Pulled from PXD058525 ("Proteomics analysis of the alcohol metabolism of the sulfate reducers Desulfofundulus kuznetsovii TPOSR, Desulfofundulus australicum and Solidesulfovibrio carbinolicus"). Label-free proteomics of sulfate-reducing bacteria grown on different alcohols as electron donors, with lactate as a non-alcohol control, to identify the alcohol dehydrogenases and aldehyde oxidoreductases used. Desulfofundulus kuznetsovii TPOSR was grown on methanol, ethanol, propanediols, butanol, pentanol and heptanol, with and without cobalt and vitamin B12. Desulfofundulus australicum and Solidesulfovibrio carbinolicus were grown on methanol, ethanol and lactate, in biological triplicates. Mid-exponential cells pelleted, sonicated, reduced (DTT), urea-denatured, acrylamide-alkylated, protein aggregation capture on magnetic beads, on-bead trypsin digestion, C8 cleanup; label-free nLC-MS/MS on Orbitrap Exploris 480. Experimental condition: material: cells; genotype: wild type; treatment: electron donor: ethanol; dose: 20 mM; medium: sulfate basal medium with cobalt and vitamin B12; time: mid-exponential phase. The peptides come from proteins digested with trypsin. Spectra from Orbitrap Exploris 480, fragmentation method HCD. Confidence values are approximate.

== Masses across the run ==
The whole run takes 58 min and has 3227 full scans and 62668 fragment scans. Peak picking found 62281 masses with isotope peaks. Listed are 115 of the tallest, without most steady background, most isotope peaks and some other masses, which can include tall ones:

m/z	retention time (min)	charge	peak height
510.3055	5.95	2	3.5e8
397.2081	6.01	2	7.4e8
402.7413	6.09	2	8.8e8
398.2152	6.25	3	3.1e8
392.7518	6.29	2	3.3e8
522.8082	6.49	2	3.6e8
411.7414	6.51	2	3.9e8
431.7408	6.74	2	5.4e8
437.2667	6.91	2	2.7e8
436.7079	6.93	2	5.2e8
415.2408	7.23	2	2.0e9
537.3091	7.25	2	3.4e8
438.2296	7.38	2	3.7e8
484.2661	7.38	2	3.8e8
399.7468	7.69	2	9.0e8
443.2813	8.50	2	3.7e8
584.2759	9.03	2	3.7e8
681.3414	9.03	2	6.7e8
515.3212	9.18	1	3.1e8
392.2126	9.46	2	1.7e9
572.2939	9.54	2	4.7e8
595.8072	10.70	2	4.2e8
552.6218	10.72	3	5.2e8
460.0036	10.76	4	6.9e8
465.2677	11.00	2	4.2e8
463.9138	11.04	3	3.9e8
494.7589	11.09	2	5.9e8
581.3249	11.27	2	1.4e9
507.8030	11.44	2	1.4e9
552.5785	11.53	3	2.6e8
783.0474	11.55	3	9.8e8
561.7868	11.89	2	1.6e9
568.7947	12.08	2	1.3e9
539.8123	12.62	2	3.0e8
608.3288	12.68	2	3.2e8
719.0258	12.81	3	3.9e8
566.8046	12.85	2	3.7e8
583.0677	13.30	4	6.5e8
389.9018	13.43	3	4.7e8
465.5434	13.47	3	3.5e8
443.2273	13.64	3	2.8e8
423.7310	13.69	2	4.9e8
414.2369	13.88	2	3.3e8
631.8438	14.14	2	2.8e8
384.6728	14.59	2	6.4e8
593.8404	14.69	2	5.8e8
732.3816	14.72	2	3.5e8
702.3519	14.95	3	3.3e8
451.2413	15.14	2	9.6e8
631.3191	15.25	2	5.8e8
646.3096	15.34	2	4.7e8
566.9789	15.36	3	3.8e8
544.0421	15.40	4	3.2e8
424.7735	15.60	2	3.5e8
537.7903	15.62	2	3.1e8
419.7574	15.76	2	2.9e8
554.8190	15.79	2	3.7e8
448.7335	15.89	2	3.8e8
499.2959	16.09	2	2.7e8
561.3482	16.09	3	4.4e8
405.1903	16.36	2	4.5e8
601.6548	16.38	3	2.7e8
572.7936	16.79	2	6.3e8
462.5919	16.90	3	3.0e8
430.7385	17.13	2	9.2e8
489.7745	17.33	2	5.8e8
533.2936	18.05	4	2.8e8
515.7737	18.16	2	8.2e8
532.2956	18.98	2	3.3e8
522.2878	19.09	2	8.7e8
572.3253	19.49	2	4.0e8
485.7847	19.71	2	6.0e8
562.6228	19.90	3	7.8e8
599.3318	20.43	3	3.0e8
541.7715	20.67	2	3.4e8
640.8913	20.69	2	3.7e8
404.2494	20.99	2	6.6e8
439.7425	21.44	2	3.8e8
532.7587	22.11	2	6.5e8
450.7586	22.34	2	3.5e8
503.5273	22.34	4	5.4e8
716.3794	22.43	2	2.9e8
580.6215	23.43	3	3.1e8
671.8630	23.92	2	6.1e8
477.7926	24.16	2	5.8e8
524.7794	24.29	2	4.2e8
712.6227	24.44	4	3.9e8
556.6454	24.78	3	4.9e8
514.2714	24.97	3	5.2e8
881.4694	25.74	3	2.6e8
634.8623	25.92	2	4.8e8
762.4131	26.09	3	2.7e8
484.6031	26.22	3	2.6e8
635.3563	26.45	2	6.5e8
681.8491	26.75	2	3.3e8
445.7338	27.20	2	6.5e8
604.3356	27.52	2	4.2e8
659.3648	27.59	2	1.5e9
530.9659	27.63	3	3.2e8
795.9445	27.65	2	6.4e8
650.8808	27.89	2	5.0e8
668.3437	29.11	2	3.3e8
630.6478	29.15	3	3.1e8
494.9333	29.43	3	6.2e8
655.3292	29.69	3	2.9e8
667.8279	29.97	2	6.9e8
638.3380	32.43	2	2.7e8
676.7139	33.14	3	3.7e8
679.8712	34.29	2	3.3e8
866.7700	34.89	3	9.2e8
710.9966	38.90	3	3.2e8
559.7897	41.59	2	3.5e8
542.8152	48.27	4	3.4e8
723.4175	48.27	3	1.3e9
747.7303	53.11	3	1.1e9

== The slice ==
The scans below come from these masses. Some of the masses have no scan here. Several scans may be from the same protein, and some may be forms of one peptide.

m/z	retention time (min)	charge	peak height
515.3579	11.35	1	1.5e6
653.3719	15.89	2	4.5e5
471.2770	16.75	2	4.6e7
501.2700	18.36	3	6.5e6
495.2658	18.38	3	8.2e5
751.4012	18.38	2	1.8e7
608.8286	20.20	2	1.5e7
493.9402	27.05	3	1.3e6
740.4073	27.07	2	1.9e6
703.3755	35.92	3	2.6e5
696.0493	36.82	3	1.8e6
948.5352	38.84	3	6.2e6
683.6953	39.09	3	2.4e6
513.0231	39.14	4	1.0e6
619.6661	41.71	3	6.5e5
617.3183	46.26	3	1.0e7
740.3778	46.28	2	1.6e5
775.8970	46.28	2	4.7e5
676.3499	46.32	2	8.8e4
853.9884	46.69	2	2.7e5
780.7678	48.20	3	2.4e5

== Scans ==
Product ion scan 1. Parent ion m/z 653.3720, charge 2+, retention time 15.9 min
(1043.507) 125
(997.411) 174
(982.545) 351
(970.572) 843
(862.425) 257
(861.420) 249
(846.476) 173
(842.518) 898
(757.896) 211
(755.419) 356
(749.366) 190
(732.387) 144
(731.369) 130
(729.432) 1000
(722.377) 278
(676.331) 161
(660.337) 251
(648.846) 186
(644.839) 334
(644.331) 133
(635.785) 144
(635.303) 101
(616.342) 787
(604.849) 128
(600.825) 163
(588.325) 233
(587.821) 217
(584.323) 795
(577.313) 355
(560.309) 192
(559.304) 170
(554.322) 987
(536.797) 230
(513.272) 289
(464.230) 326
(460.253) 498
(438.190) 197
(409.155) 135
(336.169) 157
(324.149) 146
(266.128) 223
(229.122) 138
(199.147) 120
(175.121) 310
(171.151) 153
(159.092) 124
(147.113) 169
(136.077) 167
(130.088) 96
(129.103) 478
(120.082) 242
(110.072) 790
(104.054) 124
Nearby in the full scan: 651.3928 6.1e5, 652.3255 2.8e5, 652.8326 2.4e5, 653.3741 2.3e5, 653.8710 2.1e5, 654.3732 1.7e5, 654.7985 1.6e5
Sequence: PTHQILGVPTSR (confidence 99%)
Assigned peaks: imm(H) (110.07); y_1 (175.12); int(HQ) (266.13); b_3 (336.17); y_4 (460.25); b_4 (464.23); y_10^2 (554.32); b_5-H2O (559.30); b_5 (577.31); y_11^2 (604.85); y_6 (616.34); y_7 (729.43); y_8 (842.52); y_9 (970.57)

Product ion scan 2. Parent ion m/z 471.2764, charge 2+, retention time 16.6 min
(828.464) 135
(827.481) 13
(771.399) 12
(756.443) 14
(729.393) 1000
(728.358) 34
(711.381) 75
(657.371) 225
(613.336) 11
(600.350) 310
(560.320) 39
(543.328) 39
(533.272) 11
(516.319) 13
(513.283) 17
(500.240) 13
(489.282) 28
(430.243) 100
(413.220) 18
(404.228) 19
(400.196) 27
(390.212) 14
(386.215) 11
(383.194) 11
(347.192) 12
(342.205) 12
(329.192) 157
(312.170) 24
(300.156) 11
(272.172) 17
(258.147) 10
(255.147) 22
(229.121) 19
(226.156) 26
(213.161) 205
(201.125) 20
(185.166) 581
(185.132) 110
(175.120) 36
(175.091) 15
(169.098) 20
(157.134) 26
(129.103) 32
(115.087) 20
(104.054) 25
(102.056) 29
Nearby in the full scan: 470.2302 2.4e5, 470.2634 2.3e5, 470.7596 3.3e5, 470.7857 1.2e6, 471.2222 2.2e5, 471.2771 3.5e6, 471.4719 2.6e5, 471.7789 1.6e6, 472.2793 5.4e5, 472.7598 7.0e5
Sequence: LVEGLTGPR (confidence 99%)
Assigned peaks: imm(E) (102.06); y_1 (175.12); a_2 (185.17); int(VE-CO) (201.13); b_2 (213.16); int(VE) (229.12); y_2-NH3 (255.15); y_2 (272.17); int(EGL) (300.16); y_3-NH3 (312.17); y_3 (329.19); b_3 (342.21); y_4-NH3 (413.22); y_4 (430.24); y_5 (543.33); y_6 (600.35); y_7-H2O (711.38); y_7 (729.39); y_8 (828.46)
Further peaks fit a co-eluting peptide: LAVPAVSQR/2 at m/z 470.78, with y_3 (390.21); y_4 (489.28); y_5 (560.32); y_6 (657.37); y_7 (756.44); y_8 (827.48)

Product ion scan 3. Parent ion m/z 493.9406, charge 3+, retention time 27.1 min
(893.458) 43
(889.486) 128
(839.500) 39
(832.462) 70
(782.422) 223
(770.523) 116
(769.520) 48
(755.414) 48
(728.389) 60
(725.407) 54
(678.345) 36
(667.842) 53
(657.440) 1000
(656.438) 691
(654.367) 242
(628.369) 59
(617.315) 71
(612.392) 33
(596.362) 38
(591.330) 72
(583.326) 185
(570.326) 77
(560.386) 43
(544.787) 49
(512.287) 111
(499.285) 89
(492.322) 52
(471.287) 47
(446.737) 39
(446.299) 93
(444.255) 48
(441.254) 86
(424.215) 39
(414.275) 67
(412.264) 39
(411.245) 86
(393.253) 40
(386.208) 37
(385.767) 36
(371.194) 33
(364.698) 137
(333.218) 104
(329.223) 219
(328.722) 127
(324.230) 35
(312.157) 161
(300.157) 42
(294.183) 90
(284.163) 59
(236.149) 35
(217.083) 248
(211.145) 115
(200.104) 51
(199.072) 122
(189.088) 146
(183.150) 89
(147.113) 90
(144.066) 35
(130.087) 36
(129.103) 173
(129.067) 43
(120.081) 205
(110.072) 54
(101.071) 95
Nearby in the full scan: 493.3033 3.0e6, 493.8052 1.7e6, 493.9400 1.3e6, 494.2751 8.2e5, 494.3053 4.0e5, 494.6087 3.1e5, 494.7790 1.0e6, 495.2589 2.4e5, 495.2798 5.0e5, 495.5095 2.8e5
Sequence: AKDAIAQGAAAAFFK (confidence 99%)
Assigned peaks: imm(Q) (101.07); imm(F) (120.08); y_1-H2O (129.10); y_1-NH3 (130.09); y_1 (147.11); int(GAA) (200.10); y_2 (294.18); int(DAI) (300.16); int(DAIA) (371.19); b_4 (386.21); y_3-NH3 (424.22); y_3 (441.25); b_5 (499.29); y_4 (512.29); b_6 (570.33); y_5 (583.33); y_6 (654.37); y_7 (725.41); b_8 (755.41); y_8 (782.42); y_9-NH3 (893.46)
Further peaks fit a co-eluting peptide: VGGFVDPLGK/2 at m/z 494.78, with y_4 (414.28); y_6 (628.37); y_8 (832.46); y_9 (889.49)

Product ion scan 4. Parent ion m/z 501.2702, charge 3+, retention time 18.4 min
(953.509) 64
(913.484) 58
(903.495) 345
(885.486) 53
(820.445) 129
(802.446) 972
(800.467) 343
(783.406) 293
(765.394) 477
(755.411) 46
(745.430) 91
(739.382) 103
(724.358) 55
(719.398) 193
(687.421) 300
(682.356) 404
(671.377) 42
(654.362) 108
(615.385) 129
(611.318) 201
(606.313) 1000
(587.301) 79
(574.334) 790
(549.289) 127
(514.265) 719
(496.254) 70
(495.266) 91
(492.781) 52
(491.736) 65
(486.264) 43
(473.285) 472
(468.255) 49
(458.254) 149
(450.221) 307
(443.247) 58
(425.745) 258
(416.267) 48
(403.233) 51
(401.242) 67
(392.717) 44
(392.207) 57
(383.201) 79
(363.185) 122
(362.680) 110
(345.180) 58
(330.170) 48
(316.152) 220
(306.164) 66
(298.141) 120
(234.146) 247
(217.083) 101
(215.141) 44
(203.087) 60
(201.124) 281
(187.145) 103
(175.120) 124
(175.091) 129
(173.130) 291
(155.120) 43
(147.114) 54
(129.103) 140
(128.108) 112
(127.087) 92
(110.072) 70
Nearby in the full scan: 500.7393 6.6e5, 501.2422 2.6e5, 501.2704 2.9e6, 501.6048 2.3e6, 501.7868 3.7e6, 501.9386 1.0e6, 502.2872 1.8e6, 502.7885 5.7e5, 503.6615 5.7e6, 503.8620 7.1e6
Sequence: ERIDPATLGVSESK (confidence 99%)
Assigned peaks: y_1-H2O (129.10); y_1 (147.11); int(TL-CO) (187.15); int(TL) (215.14); int(SE) (217.08); y_2 (234.15); b_5^2 (306.16); y_3-H2O (345.18); b_7-H2O^2 (383.20); b_7^2 (392.21); y_4 (450.22); y_13^3 (458.25); b_9-H2O^2 (468.26); precursor-H2O^3 (495.27); b_4-H2O (496.25); b_4 (514.27); y_5 (549.29); y_6 (606.31); b_5 (611.32); a_6 (654.36); b_6 (682.36); y_7 (719.40); a_7 (755.41); b_7-H2O (765.39); b_7 (783.41); y_8 (820.45); b_9 (953.51)
Further peaks fit a co-eluting peptide: VTDLTGGLAR/2 at m/z 501.79, with y_1 (175.12); b_2 (201.12); b_3 (316.15); y_4 (416.27); y_5 (473.29); y_6 (574.33); y_7 (687.42); y_8 (802.45); y_9 (903.50)

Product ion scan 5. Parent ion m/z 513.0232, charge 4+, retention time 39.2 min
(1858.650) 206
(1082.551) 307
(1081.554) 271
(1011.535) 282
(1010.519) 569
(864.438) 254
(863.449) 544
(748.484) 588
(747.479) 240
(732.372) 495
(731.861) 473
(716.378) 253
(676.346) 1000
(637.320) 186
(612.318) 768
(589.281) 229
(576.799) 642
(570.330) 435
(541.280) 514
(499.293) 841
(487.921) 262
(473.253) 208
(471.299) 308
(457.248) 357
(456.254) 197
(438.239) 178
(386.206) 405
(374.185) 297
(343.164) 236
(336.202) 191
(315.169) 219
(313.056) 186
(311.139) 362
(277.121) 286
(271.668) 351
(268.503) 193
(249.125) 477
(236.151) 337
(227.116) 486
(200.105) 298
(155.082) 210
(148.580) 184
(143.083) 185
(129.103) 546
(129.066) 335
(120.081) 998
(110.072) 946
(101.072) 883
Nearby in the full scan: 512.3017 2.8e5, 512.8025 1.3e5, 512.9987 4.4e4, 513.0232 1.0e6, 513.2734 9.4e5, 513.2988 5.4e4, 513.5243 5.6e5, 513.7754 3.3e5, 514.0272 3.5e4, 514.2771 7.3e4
Relative to scan 3, the neutral mass is about 569.26 Da heavier. Recurring here: that scan's b_4, b_5 and b_6. Shifted by that mass: scan 3's y_1 to 716.38 (y_6 here), y_2 to 863.45 (y_7 here), y_3 to 1010.52 (y_8 here), y_4 to 1081.55 (y_9 here).
Sequence: AKDAIAQGAAAAFFKDVFHA (confidence 98%)
Assigned peaks: imm(Q) (101.07); imm(H) (110.07); imm(F) (120.08); int(GA) (129.07); int(AA) (143.08); int(AQ) (200.11); y_2 (227.12); b_3 (315.17); y_3 (374.19); b_4 (386.21); a_5 (471.30); y_4 (473.25); b_5 (499.29); y_9^2 (541.28); b_6 (570.33); y_10^2 (576.80); y_11^2 (612.32); y_13^2 (676.35); y_6 (716.38); y_14-NH3^2 (731.86); y_7 (863.45); y_8 (1010.52); y_9 (1081.55); y_9 iso1 (1082.55)

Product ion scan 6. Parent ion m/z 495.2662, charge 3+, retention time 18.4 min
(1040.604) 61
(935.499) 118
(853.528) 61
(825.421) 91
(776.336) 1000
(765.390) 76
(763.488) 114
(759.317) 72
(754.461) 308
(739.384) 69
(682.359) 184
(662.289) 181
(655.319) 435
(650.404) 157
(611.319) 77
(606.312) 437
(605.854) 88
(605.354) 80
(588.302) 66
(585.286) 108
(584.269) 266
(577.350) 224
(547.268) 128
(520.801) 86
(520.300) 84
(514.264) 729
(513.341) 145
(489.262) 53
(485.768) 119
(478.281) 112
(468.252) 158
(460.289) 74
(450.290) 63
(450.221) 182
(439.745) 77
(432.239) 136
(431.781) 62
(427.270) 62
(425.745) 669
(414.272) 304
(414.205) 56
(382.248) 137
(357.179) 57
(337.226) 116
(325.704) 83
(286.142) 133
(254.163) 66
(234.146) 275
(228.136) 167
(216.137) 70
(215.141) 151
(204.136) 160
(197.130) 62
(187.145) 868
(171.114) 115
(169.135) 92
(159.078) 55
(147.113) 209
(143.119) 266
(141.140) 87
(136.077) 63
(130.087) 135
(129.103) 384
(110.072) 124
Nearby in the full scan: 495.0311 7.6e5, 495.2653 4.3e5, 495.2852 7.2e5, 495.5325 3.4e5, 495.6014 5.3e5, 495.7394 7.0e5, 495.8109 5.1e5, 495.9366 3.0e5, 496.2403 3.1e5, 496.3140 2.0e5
Against scan 4, this peptide measures about 18.01 Da lighter. The peaks in common include that scan's b_4, b_5, b_6, y_1, y_2, y_4 and y_6. Shifted by that mass: that scan's b_7 to 765.39, b_9 to 935.50.
Sequence: ERIDPAT(-h2o)LGVSESK (confidence 85%) or none of these (confidence 15%)
Assigned peaks: y_1-H2O (129.10); y_1-NH3 (130.09); y_1 (147.11); y_2-H2O (216.14); y_2 (234.15); b_8^2 (439.75); y_4 (450.22); b_9^2 (468.25); y_10^2 (485.77); precursor-H2O^3 (489.26); b_4 (514.26); y_6-H2O (588.30); y_6 (606.31); b_5 (611.32); b_6 (682.36); b_7 (765.39); b_9 (935.50)

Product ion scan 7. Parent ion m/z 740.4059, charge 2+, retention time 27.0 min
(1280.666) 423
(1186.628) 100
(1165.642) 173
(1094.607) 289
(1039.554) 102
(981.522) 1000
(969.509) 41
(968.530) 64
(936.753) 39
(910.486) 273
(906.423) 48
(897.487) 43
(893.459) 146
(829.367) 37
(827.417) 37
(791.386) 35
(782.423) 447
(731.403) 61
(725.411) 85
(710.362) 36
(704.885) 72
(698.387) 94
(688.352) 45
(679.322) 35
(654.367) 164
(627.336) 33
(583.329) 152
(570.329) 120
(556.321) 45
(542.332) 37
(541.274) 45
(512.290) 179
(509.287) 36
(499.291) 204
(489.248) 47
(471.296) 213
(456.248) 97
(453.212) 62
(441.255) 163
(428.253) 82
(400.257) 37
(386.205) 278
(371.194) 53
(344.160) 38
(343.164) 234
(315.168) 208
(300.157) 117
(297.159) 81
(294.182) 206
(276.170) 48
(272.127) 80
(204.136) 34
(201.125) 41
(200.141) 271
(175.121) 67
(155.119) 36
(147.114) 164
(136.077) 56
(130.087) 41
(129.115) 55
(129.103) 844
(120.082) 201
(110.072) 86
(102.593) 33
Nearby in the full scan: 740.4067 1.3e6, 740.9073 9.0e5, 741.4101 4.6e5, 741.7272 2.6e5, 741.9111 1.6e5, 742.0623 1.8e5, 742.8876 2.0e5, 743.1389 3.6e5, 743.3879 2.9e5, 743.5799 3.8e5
The same neutral mass as scan 3, in a different charge state and at about the same time. Recurring here: scan 3's y_1, y_2, y_3, y_4, y_5, y_6, y_7 and y_8.
Sequence: AKDAIAQGAAAAFFK (confidence 99%)
Assigned peaks: imm(F) (120.08); y_1-H2O (129.10); y_1-NH3 (130.09); y_1 (147.11); b_2 (200.14); y_2-H2O (276.17); y_2 (294.18); b_3-H2O (297.16); int(DAI) (300.16); b_3 (315.17); int(DAIA) (371.19); b_4 (386.21); int(KDAI) (428.25); y_3 (441.26); a_5 (471.30); b_5 (499.29); y_4 (512.29); a_6 (542.33); b_6 (570.33); y_5 (583.33); y_6 (654.37); b_7 (698.39); y_14^2 (704.89); y_7 (725.41); precursor-H2O^2 (731.40); y_8 (782.42); y_9-NH3 (893.46); b_10 (897.49); y_9 (910.49); b_11 (968.53); y_10 (981.52); b_12 (1039.55); y_11 (1094.61); y_12 (1165.64); b_13 (1186.63); y_13 (1280.67)

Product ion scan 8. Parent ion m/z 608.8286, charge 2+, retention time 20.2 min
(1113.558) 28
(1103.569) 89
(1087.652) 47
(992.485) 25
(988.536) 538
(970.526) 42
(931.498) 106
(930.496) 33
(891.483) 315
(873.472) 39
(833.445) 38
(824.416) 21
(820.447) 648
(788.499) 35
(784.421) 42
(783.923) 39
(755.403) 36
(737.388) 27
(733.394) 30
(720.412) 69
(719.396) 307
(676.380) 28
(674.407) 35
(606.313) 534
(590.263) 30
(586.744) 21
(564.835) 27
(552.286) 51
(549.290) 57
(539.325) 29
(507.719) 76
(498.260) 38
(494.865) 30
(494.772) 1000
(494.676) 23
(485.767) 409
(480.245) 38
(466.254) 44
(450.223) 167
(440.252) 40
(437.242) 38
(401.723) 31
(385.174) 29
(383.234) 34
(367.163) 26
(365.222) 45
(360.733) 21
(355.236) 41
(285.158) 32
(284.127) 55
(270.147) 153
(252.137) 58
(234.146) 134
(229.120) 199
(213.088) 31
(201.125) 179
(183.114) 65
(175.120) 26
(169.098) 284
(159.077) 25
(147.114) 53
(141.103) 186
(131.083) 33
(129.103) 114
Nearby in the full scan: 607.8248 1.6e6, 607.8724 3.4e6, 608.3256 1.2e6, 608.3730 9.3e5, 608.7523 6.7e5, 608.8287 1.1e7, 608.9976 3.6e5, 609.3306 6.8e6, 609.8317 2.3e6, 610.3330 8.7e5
Compared with scan 4, the neutral mass is about 285.15 Da lighter. Recurring here: scan 4's y_1, y_2, y_4, y_5, y_6, y_7 and y_8. Moved by the same mass: scan 4's b_4 to 229.12 (b_2 here), b_7 to 498.26 (b_5 here).
Sequence: IDPATLGVSESK (confidence 99%)
Assigned peaks: y_1-H2O (129.10); int(PA-CO) (141.10); y_1 (147.11); int(PA) (169.10); a_2 (201.13); int(DP) (213.09); b_2 (229.12); y_2 (234.15); int(PAT-H2O) (252.14); int(PAT) (270.15); int(DPA) (284.13); int(PATL) (383.23); int(DPAT) (385.17); y_8-H2O^2 (401.72); y_9-H2O^2 (437.24); int(PATLG) (440.25); y_4 (450.22); b_5-H2O (480.25); y_10-H2O^2 (485.77); y_10^2 (494.77); b_5 (498.26); int(PATLGV) (539.33); y_5 (549.29); y_11^2 (552.29); y_6 (606.31); y_7 (719.40); y_8 (820.45); y_9-H2O (873.47); y_9 (891.48); y_10-H2O (970.53); y_10 (988.54); y_11 (1103.57)

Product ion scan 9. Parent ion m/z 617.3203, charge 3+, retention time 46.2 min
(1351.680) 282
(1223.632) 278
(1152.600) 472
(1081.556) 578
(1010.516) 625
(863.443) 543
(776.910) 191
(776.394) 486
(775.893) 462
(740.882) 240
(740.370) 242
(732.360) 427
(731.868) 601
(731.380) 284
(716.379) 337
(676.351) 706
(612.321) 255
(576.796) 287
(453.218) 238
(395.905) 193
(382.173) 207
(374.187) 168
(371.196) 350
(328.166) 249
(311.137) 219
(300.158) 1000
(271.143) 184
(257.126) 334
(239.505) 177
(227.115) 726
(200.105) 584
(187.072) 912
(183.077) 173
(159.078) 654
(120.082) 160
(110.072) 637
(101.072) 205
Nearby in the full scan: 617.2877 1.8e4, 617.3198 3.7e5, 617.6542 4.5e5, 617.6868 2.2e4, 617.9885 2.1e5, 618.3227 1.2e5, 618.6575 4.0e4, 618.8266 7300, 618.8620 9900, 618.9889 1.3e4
Compared with scan 5, the neutral mass is about 199.12 Da lighter. Recurring here: that scan's y_3, y_6, y_7, y_8, y_9, y_10^2, y_11^2 and y_13^2. Moved by the same mass: scan 5's b_6 to 371.20 (b_4 here).
Sequence: DAIAQGAAAAFFKDVFHA (confidence 90%)
Assigned peaks: imm(Q) (101.07); imm(H) (110.07); imm(F) (120.08); a_2 (159.08); b_2 (187.07); int(AQ) (200.11); y_2 (227.12); int(AQG) (257.13); int(GAAA) (271.14); b_3 (300.16); int(AQGA) (328.17); b_4 (371.20); y_3 (374.19); y_10^2 (576.80); y_11^2 (612.32); y_13^2 (676.35); y_6 (716.38); y_14-H2O^2 (731.38); y_14-NH3^2 (731.87); y_14^2 (740.37); y_15^2 (775.89); y_15^2 iso1 (776.39); y_7 (863.44); y_8 (1010.52); y_9 (1081.56); y_10 (1152.60); y_11 (1223.63); y_13 (1351.68)

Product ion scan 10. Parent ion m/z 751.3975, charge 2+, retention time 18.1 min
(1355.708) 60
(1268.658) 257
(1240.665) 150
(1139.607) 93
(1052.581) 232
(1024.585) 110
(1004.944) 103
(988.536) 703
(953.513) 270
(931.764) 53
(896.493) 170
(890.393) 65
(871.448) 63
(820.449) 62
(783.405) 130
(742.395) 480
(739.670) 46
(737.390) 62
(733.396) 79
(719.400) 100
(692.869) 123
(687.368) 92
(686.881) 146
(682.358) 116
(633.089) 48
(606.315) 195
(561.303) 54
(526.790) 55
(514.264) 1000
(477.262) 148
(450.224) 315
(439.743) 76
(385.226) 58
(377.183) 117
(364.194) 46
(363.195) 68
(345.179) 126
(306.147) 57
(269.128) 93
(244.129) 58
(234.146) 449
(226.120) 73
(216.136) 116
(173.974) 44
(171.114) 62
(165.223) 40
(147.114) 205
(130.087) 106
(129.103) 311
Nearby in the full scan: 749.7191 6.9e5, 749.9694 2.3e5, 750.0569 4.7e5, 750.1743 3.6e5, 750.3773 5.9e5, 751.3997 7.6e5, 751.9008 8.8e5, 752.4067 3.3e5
The same neutral mass as scan 4, in a different charge state and at about the same time. Recurring here: scan 4's b_7, b_9, y_1, y_2, y_4, y_6, y_7 and y_8.
Sequence: ERIDPATLGVSESK (confidence 90%)
Assigned peaks: y_1-H2O (129.10); y_1-NH3 (130.09); y_1 (147.11); int(LG) (171.11); y_2-H2O (216.14); int(GVS-H2O) (226.12); y_2 (234.15); int(GVS) (244.13); b_2-NH3 (269.13); y_3-H2O (345.18); y_3 (363.20); b_8-H2O^2 (439.74); y_4 (450.22); b_9^2 (477.26); b_4 (514.26); b_10^2 (526.79); b_11-H2O^2 (561.30); y_6 (606.32); b_6 (682.36); y_13^2 (686.88); y_7 (719.40); precursor-H2O^2 (742.40); b_7 (783.41); y_8 (820.45); b_8 (896.49); b_9 (953.51); y_10 (988.54); a_10 (1024.59); b_10 (1052.58); b_11 (1139.61); a_12 (1240.67); b_12 (1268.66); b_13 (1355.71)

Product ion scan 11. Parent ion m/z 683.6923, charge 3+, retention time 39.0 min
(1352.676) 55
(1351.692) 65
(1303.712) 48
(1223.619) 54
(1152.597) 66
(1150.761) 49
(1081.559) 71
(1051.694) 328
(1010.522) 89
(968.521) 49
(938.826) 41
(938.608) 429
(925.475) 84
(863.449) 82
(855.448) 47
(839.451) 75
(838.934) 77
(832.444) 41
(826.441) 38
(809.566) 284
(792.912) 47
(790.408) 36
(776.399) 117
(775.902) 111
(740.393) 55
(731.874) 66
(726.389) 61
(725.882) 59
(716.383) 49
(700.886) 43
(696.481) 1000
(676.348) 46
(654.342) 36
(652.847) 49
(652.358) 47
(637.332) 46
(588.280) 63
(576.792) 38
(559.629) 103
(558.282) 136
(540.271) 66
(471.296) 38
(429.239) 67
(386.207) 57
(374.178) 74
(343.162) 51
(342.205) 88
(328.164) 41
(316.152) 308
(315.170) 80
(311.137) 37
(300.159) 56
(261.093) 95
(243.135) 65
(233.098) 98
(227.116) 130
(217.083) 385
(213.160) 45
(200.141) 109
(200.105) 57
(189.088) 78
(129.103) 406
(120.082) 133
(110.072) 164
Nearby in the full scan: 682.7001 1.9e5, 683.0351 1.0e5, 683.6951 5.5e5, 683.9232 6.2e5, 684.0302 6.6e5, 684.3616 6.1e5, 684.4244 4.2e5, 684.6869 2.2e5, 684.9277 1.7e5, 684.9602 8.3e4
The same neutral mass as scan 5, at another charge and at about the same time. Shared peaks include that scan's b_4, y_2, y_6, y_7, y_8, y_9, y_10^2 and y_13^2.
Sequence: AKDAIAQGAAAAFFKDVFHA (confidence 99%)
Assigned peaks: imm(H) (110.07); imm(F) (120.08); int(GAA) (200.11); b_2 (200.14); y_2 (227.12); int(DAI) (300.16); b_3 (315.17); int(AQGA) (328.16); b_4 (386.21); y_10^2 (576.79); y_5 (588.28); y_13^2 (676.35); y_6 (716.38); y_14-NH3^2 (731.87); y_14^2 (740.39); y_15^2 (775.90); y_15^2 iso1 (776.40); b_9 (826.44); y_16^2 (832.44); y_7 (863.45); y_18^2 (925.48); b_11 (968.52); y_8 (1010.52); y_9 (1081.56); y_10 (1152.60); y_11 (1223.62); y_13 (1351.69)
Further peaks fit a co-eluting peptide: SEVLEIPIIVVR/2 at m/z 683.92, with b_2 (217.08); b_3 (316.15); b_4 (429.24); b_5 (558.28); y_6 (696.48); y_7 (809.57); y_8 (938.61); y_9 (1051.69); y_10 (1150.76)

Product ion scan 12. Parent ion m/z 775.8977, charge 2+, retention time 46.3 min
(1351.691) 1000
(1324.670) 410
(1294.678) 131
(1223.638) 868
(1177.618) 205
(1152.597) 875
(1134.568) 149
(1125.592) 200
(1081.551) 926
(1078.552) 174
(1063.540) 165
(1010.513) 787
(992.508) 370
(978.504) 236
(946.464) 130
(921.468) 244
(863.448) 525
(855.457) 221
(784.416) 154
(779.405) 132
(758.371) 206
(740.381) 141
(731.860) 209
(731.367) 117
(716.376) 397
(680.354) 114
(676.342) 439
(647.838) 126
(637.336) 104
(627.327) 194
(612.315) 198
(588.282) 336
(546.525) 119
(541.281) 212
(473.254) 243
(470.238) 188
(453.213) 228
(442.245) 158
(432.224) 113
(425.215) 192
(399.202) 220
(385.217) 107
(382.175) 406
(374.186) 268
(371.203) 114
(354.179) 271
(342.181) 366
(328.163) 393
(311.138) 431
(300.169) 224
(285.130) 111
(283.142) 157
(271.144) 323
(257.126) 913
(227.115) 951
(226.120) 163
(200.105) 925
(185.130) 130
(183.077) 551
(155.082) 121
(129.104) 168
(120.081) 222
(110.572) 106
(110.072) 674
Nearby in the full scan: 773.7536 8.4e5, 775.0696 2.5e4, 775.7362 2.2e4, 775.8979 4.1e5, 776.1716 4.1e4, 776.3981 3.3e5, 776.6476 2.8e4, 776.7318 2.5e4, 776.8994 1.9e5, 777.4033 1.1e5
Against scan 9, this peptide measures about 299.16 Da lighter. The two peak together, so the shorter may have broken off the longer in the ion source. The peaks in common include scan 9's y_8, y_9, y_10, y_11, y_11^2, y_13, y_13^2 and y_14^2.
Sequence: AQGAAAAFFKDVFHA (confidence 99%)
Assigned peaks: imm(H) (110.07); imm(F) (120.08); b_2-NH3 (183.08); b_2 (200.11); y_2 (227.12); b_3 (257.13); int(GAAA) (271.14); a_4 (300.17); b_4-NH3 (311.14); b_4 (328.16); y_3 (374.19); b_5-NH3 (382.18); b_5 (399.20); y_7^2 (432.22); a_6 (442.25); b_6-NH3 (453.21); b_6 (470.24); y_4 (473.25); b_7 (541.28); y_5 (588.28); y_11^2 (612.32); y_12^2 (647.84); y_13^2 (676.34); y_6 (716.38); b_14^2 (731.37); y_14-NH3^2 (731.86); y_14^2 (740.38); y_7 (863.45); y_8-H2O (992.51); y_8 (1010.51); y_9-H2O (1063.54); b_11 (1078.55); y_9 (1081.55); y_10-H2O (1134.57); y_10 (1152.60); b_12 (1177.62); y_11 (1223.64); y_12 (1294.68); b_13 (1324.67); y_13 (1351.69)

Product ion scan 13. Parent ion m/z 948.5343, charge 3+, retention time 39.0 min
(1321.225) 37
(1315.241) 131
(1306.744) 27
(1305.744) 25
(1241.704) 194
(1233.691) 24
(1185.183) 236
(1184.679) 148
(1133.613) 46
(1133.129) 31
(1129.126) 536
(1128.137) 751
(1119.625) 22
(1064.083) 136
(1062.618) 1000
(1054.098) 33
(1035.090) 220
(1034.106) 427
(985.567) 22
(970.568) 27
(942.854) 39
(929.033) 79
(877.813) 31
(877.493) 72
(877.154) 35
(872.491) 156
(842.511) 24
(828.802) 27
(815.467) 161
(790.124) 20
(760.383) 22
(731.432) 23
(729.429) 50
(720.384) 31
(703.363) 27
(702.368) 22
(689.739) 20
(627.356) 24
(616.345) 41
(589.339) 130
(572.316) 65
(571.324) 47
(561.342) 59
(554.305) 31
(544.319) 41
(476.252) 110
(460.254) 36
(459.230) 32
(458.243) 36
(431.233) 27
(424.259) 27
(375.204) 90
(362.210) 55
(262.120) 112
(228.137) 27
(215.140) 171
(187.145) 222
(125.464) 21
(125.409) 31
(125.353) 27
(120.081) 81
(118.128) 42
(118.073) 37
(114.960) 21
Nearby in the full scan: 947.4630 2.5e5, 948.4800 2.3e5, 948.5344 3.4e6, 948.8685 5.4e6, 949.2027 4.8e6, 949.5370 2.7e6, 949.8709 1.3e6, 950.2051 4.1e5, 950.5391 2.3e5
Against scan 1, this peptide measures about 1537.85 Da heavier. Recurring here: that scan's y_4, y_6, y_7, y_8 and y_9.
Sequence: TLFNLMGPLLNPARPTHQILGVPTSR (confidence 99%)
Assigned peaks: imm(F) (120.08); a_2 (187.15); b_2 (215.14); int(NL) (228.14); int(FN) (262.12); b_3 (362.21); int(LFN) (375.20); b_4-H2O (458.24); b_4-NH3 (459.23); y_4 (460.25); b_4 (476.25); a_5 (561.34); b_5-H2O (571.32); b_5-NH3 (572.32); b_5 (589.34); y_6 (616.35); b_6-H2O (702.37); b_6-NH3 (703.36); b_6 (720.38); y_7 (729.43); y_13^2 (731.43); b_7-NH3 (760.38); y_15^2 (815.47); y_8 (842.51); y_16^2 (872.49); y_24^3 (877.15); y_24^3 iso1 (877.49); y_17^2 (929.03); precursor-NH3^3 (942.85); y_9 (970.57); y_18^2 (985.57); y_19^2 (1034.11); y_20-NH3^2 (1054.10); y_20^2 (1062.62); y_21-NH3^2 (1119.63); y_21^2 (1128.14); y_22^2 (1184.68); y_22^2 iso1 (1185.18); y_23^2 (1241.70); y_12 (1305.74); y_24-NH3^2 (1306.74); y_24^2 (1315.24)

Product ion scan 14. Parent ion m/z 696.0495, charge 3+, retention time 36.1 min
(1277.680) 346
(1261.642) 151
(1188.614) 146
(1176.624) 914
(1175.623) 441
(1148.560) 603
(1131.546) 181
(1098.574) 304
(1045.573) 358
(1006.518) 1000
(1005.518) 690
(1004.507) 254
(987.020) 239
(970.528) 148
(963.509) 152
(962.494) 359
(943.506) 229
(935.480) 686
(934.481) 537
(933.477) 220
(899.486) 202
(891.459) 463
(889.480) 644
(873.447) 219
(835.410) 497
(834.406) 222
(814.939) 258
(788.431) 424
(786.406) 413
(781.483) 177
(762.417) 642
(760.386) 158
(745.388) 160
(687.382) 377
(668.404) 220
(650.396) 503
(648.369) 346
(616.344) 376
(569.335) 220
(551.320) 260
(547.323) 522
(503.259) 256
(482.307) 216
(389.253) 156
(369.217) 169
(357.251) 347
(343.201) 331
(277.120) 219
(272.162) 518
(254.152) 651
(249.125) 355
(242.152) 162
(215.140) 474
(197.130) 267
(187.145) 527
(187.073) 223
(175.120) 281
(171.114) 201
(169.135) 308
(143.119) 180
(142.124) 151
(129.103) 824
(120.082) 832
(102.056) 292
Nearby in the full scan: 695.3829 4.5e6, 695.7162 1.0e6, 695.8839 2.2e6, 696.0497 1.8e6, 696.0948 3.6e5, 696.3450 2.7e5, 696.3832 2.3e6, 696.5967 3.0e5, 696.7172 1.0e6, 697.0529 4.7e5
Sequence: TKGEAAVEIAAGVTTALEQAR (confidence 99%)
Assigned peaks: imm(E) (102.06); y_1 (175.12); y_4 (503.26); y_5 (616.34); y_6 (687.38); b_8 (786.41); y_7 (788.43); y_8 (889.48); b_9 (899.49); b_10 (970.53); y_10 (1045.57); b_12 (1098.57)

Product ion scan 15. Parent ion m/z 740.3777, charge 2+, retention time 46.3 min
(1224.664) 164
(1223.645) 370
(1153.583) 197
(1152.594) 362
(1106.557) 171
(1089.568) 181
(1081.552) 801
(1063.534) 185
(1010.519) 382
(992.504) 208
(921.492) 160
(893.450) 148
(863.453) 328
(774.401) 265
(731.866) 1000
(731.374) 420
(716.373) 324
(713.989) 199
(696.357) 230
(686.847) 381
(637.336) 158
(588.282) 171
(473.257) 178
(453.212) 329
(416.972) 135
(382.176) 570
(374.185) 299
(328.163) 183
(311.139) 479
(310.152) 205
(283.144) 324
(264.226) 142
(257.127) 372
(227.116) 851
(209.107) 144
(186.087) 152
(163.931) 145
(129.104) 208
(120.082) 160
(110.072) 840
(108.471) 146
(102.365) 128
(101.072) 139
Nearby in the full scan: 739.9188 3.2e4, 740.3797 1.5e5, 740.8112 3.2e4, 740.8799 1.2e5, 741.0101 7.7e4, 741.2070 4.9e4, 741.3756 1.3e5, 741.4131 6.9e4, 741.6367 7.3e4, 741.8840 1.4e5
Against scan 12, the neutral mass is about 71.04 Da lighter. The two peak together, so the shorter may have broken off the longer in the ion source. Shared peaks include that scan's y_4, y_5, y_6, y_7, y_8, y_9, y_10 and y_11. Moved by the same mass: scan 12's b_3 to 186.09 (b_2 here), b_4 to 257.13 (b_3 here), b_5 to 328.16 (b_4 here), b_12 to 1106.56 (b_11 here).
Sequence: QGAAAAFFKDVFHA (confidence 99%)
Assigned peaks: a_1 (101.07); imm(H) (110.07); imm(F) (120.08); b_2 (186.09); y_2-H2O (209.11); y_2 (227.12); b_3 (257.13); b_4-H2O (310.15); b_4-NH3 (311.14); b_4 (328.16); y_3 (374.19); b_5-NH3 (382.18); b_6-NH3 (453.21); y_4 (473.26); y_5 (588.28); b_13-H2O^2 (686.85); y_6 (716.37); precursor-H2O^2 (731.37); precursor-NH3^2 (731.87); y_7 (863.45); y_8-H2O (992.50); y_8 (1010.52); y_9-H2O (1063.53); y_9 (1081.55); b_11 (1106.56); y_10 (1152.59); y_11 (1223.65)

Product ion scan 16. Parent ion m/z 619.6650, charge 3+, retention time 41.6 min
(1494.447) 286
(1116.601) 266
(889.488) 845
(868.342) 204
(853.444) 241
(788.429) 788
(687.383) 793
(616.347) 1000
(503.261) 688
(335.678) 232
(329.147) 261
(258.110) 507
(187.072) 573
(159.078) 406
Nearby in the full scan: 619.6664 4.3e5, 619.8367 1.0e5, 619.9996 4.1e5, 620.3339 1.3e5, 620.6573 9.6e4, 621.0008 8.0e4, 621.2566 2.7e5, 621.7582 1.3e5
Compared with scan 14, the neutral mass is about 229.15 Da lighter. Shared peaks include scan 14's y_4, y_5, y_6, y_7 and y_8.
Sequence: GEAAVEIAAGVTTALEQAR (confidence 99%)
Assigned peaks: a_2 (159.08); b_2 (187.07); b_3 (258.11); b_4 (329.15); y_6-NH3^2 (335.68); y_4 (503.26); y_5 (616.35); y_6 (687.38); y_7 (788.43); y_8 (889.49); y_11 (1116.60)

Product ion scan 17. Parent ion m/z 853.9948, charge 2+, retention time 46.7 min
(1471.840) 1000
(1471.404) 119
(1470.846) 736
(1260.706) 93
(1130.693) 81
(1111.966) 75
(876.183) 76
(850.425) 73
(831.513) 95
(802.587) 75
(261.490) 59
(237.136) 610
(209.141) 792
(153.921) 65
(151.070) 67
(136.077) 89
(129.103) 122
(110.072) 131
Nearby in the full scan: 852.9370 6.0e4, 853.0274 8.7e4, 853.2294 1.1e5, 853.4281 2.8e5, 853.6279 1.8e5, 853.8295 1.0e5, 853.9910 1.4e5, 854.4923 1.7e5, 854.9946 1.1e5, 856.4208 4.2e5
Sequence: HVPLMAEVLALTGLSR (confidence 60%) or none of these (confidence 40%)
Assigned peaks: imm(H) (110.07); a_2 (209.14); b_2 (237.14); y_12 (1260.71); y_14 (1470.85); y_14 iso1 (1471.84)

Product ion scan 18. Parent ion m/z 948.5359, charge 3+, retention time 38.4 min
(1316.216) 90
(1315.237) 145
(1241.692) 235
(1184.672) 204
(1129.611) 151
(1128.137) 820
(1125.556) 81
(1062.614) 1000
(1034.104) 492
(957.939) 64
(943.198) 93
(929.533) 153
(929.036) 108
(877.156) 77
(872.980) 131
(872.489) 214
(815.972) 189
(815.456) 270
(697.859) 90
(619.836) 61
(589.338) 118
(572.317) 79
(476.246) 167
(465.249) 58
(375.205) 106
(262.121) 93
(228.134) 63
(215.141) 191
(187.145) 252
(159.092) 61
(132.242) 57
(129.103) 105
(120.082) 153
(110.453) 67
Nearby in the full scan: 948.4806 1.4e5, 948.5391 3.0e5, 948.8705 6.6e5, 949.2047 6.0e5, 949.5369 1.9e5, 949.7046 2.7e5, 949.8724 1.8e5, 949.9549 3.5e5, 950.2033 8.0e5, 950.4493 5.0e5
The same precursor as scan 13. The peaks in common include that scan's y_17^2, y_19^2, y_20^2, y_21^2, y_22^2, y_23^2, y_24^2 and y_24^3.
Sequence: TLFNLMGPLLNPARPTHQILGVPTSR (confidence 90%)
Assigned peaks: imm(F) (120.08); a_2 (187.15); b_2 (215.14); int(NL) (228.13); int(FN) (262.12); int(LFN) (375.21); b_4 (476.25); b_5-NH3 (572.32); b_5 (589.34); y_15^2 (815.46); y_16^2 (872.49); y_24^3 (877.16); y_17^2 (929.04); y_17^2 iso1 (929.53); y_19^2 (1034.10); y_20^2 (1062.61); y_21^2 (1128.14); y_22^2 (1184.67); y_23^2 (1241.69); y_24^2 (1315.24)

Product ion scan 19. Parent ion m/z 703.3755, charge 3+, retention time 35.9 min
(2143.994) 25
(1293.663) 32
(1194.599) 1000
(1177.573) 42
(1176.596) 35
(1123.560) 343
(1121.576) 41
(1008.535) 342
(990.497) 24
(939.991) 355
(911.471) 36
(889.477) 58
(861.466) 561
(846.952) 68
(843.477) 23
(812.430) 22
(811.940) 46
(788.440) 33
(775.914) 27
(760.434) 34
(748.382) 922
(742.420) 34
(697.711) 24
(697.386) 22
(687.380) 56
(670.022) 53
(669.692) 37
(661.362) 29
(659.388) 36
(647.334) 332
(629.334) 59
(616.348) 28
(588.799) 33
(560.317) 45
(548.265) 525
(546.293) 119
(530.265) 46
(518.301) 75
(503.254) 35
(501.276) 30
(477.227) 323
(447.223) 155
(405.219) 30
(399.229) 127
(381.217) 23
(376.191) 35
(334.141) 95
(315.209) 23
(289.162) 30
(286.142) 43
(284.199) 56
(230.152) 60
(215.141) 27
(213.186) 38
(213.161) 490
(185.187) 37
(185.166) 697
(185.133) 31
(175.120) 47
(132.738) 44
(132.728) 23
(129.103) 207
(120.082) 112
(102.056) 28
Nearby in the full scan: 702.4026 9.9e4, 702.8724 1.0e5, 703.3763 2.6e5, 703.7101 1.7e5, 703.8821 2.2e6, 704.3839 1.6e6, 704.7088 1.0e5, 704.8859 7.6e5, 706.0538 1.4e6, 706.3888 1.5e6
Sequence: TKGEAAVEIAAGVTTALEQAR + a sodium ion in place of a proton (+21.982 Da) (site open) (confidence 40%) or none of these (confidence 60%)
Assigned peaks: imm(E) (102.06); y_1 (175.12); b_2 (230.15); y_4 (503.25); y_5 (616.35); y_20^3 (669.69); y_20^3 iso1 (670.02); y_6 (687.38); y_15^2 (775.91); y_7 (788.44); y_17^2 (846.95); y_8 (889.48); y_18^2 (911.47); y_19^2 (939.99)

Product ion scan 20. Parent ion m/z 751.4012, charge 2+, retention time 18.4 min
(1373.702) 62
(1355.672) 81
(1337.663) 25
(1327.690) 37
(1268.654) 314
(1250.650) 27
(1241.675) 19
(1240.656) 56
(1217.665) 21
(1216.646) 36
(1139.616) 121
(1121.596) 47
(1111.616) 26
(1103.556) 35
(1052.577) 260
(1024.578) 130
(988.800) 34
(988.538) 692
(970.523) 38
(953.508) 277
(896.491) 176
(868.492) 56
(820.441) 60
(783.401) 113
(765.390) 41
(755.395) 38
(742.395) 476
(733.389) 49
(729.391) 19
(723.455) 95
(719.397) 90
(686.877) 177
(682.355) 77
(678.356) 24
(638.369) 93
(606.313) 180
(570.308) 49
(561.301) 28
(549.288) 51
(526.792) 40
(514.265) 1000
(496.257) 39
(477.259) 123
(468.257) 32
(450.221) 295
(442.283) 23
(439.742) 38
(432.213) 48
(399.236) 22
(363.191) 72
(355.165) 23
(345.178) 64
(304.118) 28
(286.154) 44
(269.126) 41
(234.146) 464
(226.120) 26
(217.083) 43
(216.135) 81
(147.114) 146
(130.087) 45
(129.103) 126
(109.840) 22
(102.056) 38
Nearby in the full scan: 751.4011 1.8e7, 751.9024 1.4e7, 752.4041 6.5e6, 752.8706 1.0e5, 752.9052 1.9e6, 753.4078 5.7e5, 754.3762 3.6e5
Same neutral mass as scan 4, at another charge and at about the same time. Recurring here: that scan's b_9, y_1, y_2, y_4, y_5, y_6, y_7 and y_8.
Sequence: ERIDPATLGVSESK (confidence 99%)
Assigned peaks: a_1 (102.06); y_1-H2O (129.10); y_1-NH3 (130.09); y_1 (147.11); y_2-H2O (216.14); int(SE) (217.08); y_2 (234.15); b_2-NH3 (269.13); b_2 (286.15); int(SES) (304.12); y_3-H2O (345.18); y_3 (363.19); b_3 (399.24); y_4-H2O (432.21); b_8-H2O^2 (439.74); y_4 (450.22); b_9-H2O^2 (468.26); b_9^2 (477.26); b_4-H2O (496.26); b_4 (514.27); b_10^2 (526.79); y_5 (549.29); b_11-H2O^2 (561.30); b_11^2 (570.31); y_6 (606.31); b_13^2 (678.36); b_6 (682.36); y_13^2 (686.88); y_7 (719.40); precursor-H2O^2 (742.40); b_7-H2O (765.39); b_7 (783.40); y_8 (820.44); a_8 (868.49); b_8 (896.49); b_9 (953.51); y_10-H2O (970.52); y_10 (988.54); a_10 (1024.58); b_10 (1052.58); y_11 (1103.56); a_11 (1111.62); b_11-H2O (1121.60); b_11 (1139.62); y_12 (1216.65); a_12 (1240.66); b_12-H2O (1250.65); b_12 (1268.65); a_13 (1327.69); b_13-H2O (1337.66); b_13 (1355.67)

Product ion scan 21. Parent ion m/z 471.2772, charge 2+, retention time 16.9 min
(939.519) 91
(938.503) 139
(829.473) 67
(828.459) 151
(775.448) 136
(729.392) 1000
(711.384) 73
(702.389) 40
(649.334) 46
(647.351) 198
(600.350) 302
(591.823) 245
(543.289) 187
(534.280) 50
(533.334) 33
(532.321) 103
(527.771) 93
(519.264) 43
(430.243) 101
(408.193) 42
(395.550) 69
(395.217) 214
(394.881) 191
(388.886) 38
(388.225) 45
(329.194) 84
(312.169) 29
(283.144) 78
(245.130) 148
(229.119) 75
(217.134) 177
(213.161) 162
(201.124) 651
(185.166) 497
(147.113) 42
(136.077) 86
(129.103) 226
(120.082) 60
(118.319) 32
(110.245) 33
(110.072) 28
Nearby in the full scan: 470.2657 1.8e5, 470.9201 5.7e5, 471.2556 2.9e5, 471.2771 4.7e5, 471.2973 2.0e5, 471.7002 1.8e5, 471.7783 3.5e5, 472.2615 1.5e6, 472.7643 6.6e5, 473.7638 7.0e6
The same precursor as scan 2 and at about the same time. Shared peaks include scan 2's b_2, y_3, y_4, y_6, y_7 and y_8.
Sequence: LVEGLTGPR (confidence 99%)
Assigned peaks: a_2 (185.17); b_2 (213.16); y_3-NH3 (312.17); y_3 (329.19); y_4 (430.24); y_6 (600.35); y_7-H2O (711.38); y_7 (729.39); y_8 (828.46)
Further peaks fit a co-eluting peptide: DLPFYKDGTARK/3 at m/z 470.92, with y_1 (147.11); b_2 (229.12); y_5 (532.32); y_6 (647.35); y_7 (775.45); y_8 (938.50)

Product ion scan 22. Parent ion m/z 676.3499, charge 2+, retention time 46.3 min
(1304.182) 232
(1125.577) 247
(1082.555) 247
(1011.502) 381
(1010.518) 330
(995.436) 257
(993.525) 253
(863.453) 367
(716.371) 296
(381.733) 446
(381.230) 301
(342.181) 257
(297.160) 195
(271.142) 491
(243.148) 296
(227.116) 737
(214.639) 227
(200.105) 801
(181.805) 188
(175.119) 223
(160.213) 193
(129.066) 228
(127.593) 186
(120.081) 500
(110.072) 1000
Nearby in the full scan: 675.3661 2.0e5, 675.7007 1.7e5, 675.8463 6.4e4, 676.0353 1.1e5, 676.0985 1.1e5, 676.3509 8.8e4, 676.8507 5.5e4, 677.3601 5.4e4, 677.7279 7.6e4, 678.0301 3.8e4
Against scan 15, this peptide measures about 128.06 Da lighter. Shared peaks include scan 15's y_2, y_6, y_7 and y_8. Moved by the same mass: scan 15's b_3 to 129.07 (b_2 here), b_4 to 200.11 (b_3 here).
Sequence: GAAAAFFKDVFHA (confidence 99%)
Assigned peaks: imm(H) (110.07); imm(F) (120.08); b_2 (129.07); b_3 (200.11); y_2 (227.12); a_4 (243.15); b_4 (271.14); b_5 (342.18); y_6 (716.37); y_7 (863.45); y_8 (1010.52); b_11 (1125.58)

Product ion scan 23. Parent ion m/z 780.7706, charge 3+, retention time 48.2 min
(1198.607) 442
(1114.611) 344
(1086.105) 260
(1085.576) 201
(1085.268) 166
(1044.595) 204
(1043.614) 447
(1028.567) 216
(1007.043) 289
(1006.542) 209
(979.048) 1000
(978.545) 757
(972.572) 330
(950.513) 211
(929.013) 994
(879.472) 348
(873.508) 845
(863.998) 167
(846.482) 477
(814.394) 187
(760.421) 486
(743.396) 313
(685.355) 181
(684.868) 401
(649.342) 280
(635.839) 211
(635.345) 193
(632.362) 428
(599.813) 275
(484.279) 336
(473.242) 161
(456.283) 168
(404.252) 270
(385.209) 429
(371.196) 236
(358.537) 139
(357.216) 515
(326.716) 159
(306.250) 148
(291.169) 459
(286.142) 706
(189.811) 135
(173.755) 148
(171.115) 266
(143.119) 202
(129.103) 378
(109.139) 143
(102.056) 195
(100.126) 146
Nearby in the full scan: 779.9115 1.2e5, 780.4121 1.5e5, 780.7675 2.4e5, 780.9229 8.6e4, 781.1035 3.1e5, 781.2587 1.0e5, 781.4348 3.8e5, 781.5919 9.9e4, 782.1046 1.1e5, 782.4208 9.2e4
Sequence: LGDVVVSGRDEAVAVLQEVLSGK (confidence 99%)
Assigned peaks: imm(E) (102.06); y_1-H2O (129.10); a_2 (143.12); b_2 (171.12); b_3 (286.14); y_3 (291.17); a_4 (357.22); int(LQE) (371.20); b_4 (385.21); y_4 (404.25); a_5 (456.28); b_5 (484.28); b_12^2 (599.81); y_6 (632.36); b_13^2 (649.34); b_14^2 (684.87); y_7-NH3 (743.40); y_7 (760.42); y_8 (873.51); y_17^2 (879.47); y_18^2 (929.01); y_9 (972.57); y_19^2 (978.55); y_19^2 iso1 (979.05); y_10 (1043.61); y_21^2 (1085.58); b_12 (1198.61)

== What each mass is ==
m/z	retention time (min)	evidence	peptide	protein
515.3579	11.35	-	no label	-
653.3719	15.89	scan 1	PTHQILGVPTSR	trpD
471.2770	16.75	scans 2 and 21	LVEGLTGPR	trpD
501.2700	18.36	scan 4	ERIDPATLGVSESK	trpD
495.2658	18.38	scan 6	ERIDPAT(-h2o)LGVSESK	trpD
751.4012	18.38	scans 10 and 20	ERIDPATLGVSESK	trpD
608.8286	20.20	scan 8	IDPATLGVSESK	trpD
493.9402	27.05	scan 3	AKDAIAQGAAAAFFK	trpD
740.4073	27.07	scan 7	AKDAIAQGAAAAFFK	trpD
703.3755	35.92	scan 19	TKGEAAVEIAAGVTTALEQAR plus a sodium ion in place of a proton (+21.982 Da), site not determined (only a guess)	trpD, if the peptide is right
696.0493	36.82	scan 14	TKGEAAVEIAAGVTTALEQAR	trpD
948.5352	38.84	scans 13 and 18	TLFNLMGPLLNPARPTHQILGVPTSR	trpD
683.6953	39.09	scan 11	AKDAIAQGAAAAFFKDVFHA	trpD
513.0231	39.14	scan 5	AKDAIAQGAAAAFFKDVFHA	trpD
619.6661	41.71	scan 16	GEAAVEIAAGVTTALEQAR	trpD
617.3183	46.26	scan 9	DAIAQGAAAAFFKDVFHA	trpD
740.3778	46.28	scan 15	QGAAAAFFKDVFHA	trpD
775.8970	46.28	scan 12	AQGAAAAFFKDVFHA	trpD
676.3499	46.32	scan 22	GAAAAFFKDVFHA	trpD
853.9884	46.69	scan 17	HVPLMAEVLALTGLSR (uncertain)	trpD, if the peptide is right
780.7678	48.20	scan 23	LGDVVVSGRDEAVAVLQEVLSGK	trpD

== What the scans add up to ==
- Scans 1, 2, 3, 4, 5, 6, 7, 8, 9, 10, 11, 12, 13, 14, 15, 16, 18, 20, 21, 22 and 23: 14 peptides of Anthranilate phosphoribosyltransferase (trpD, A0A4P6HNZ5, Solidesulfovibrio carbinolicus). These scans cover residues 48-77, 175-200, 248-284 and 317-336 of its 336 residues. Scans 17 and 19 may belong here too.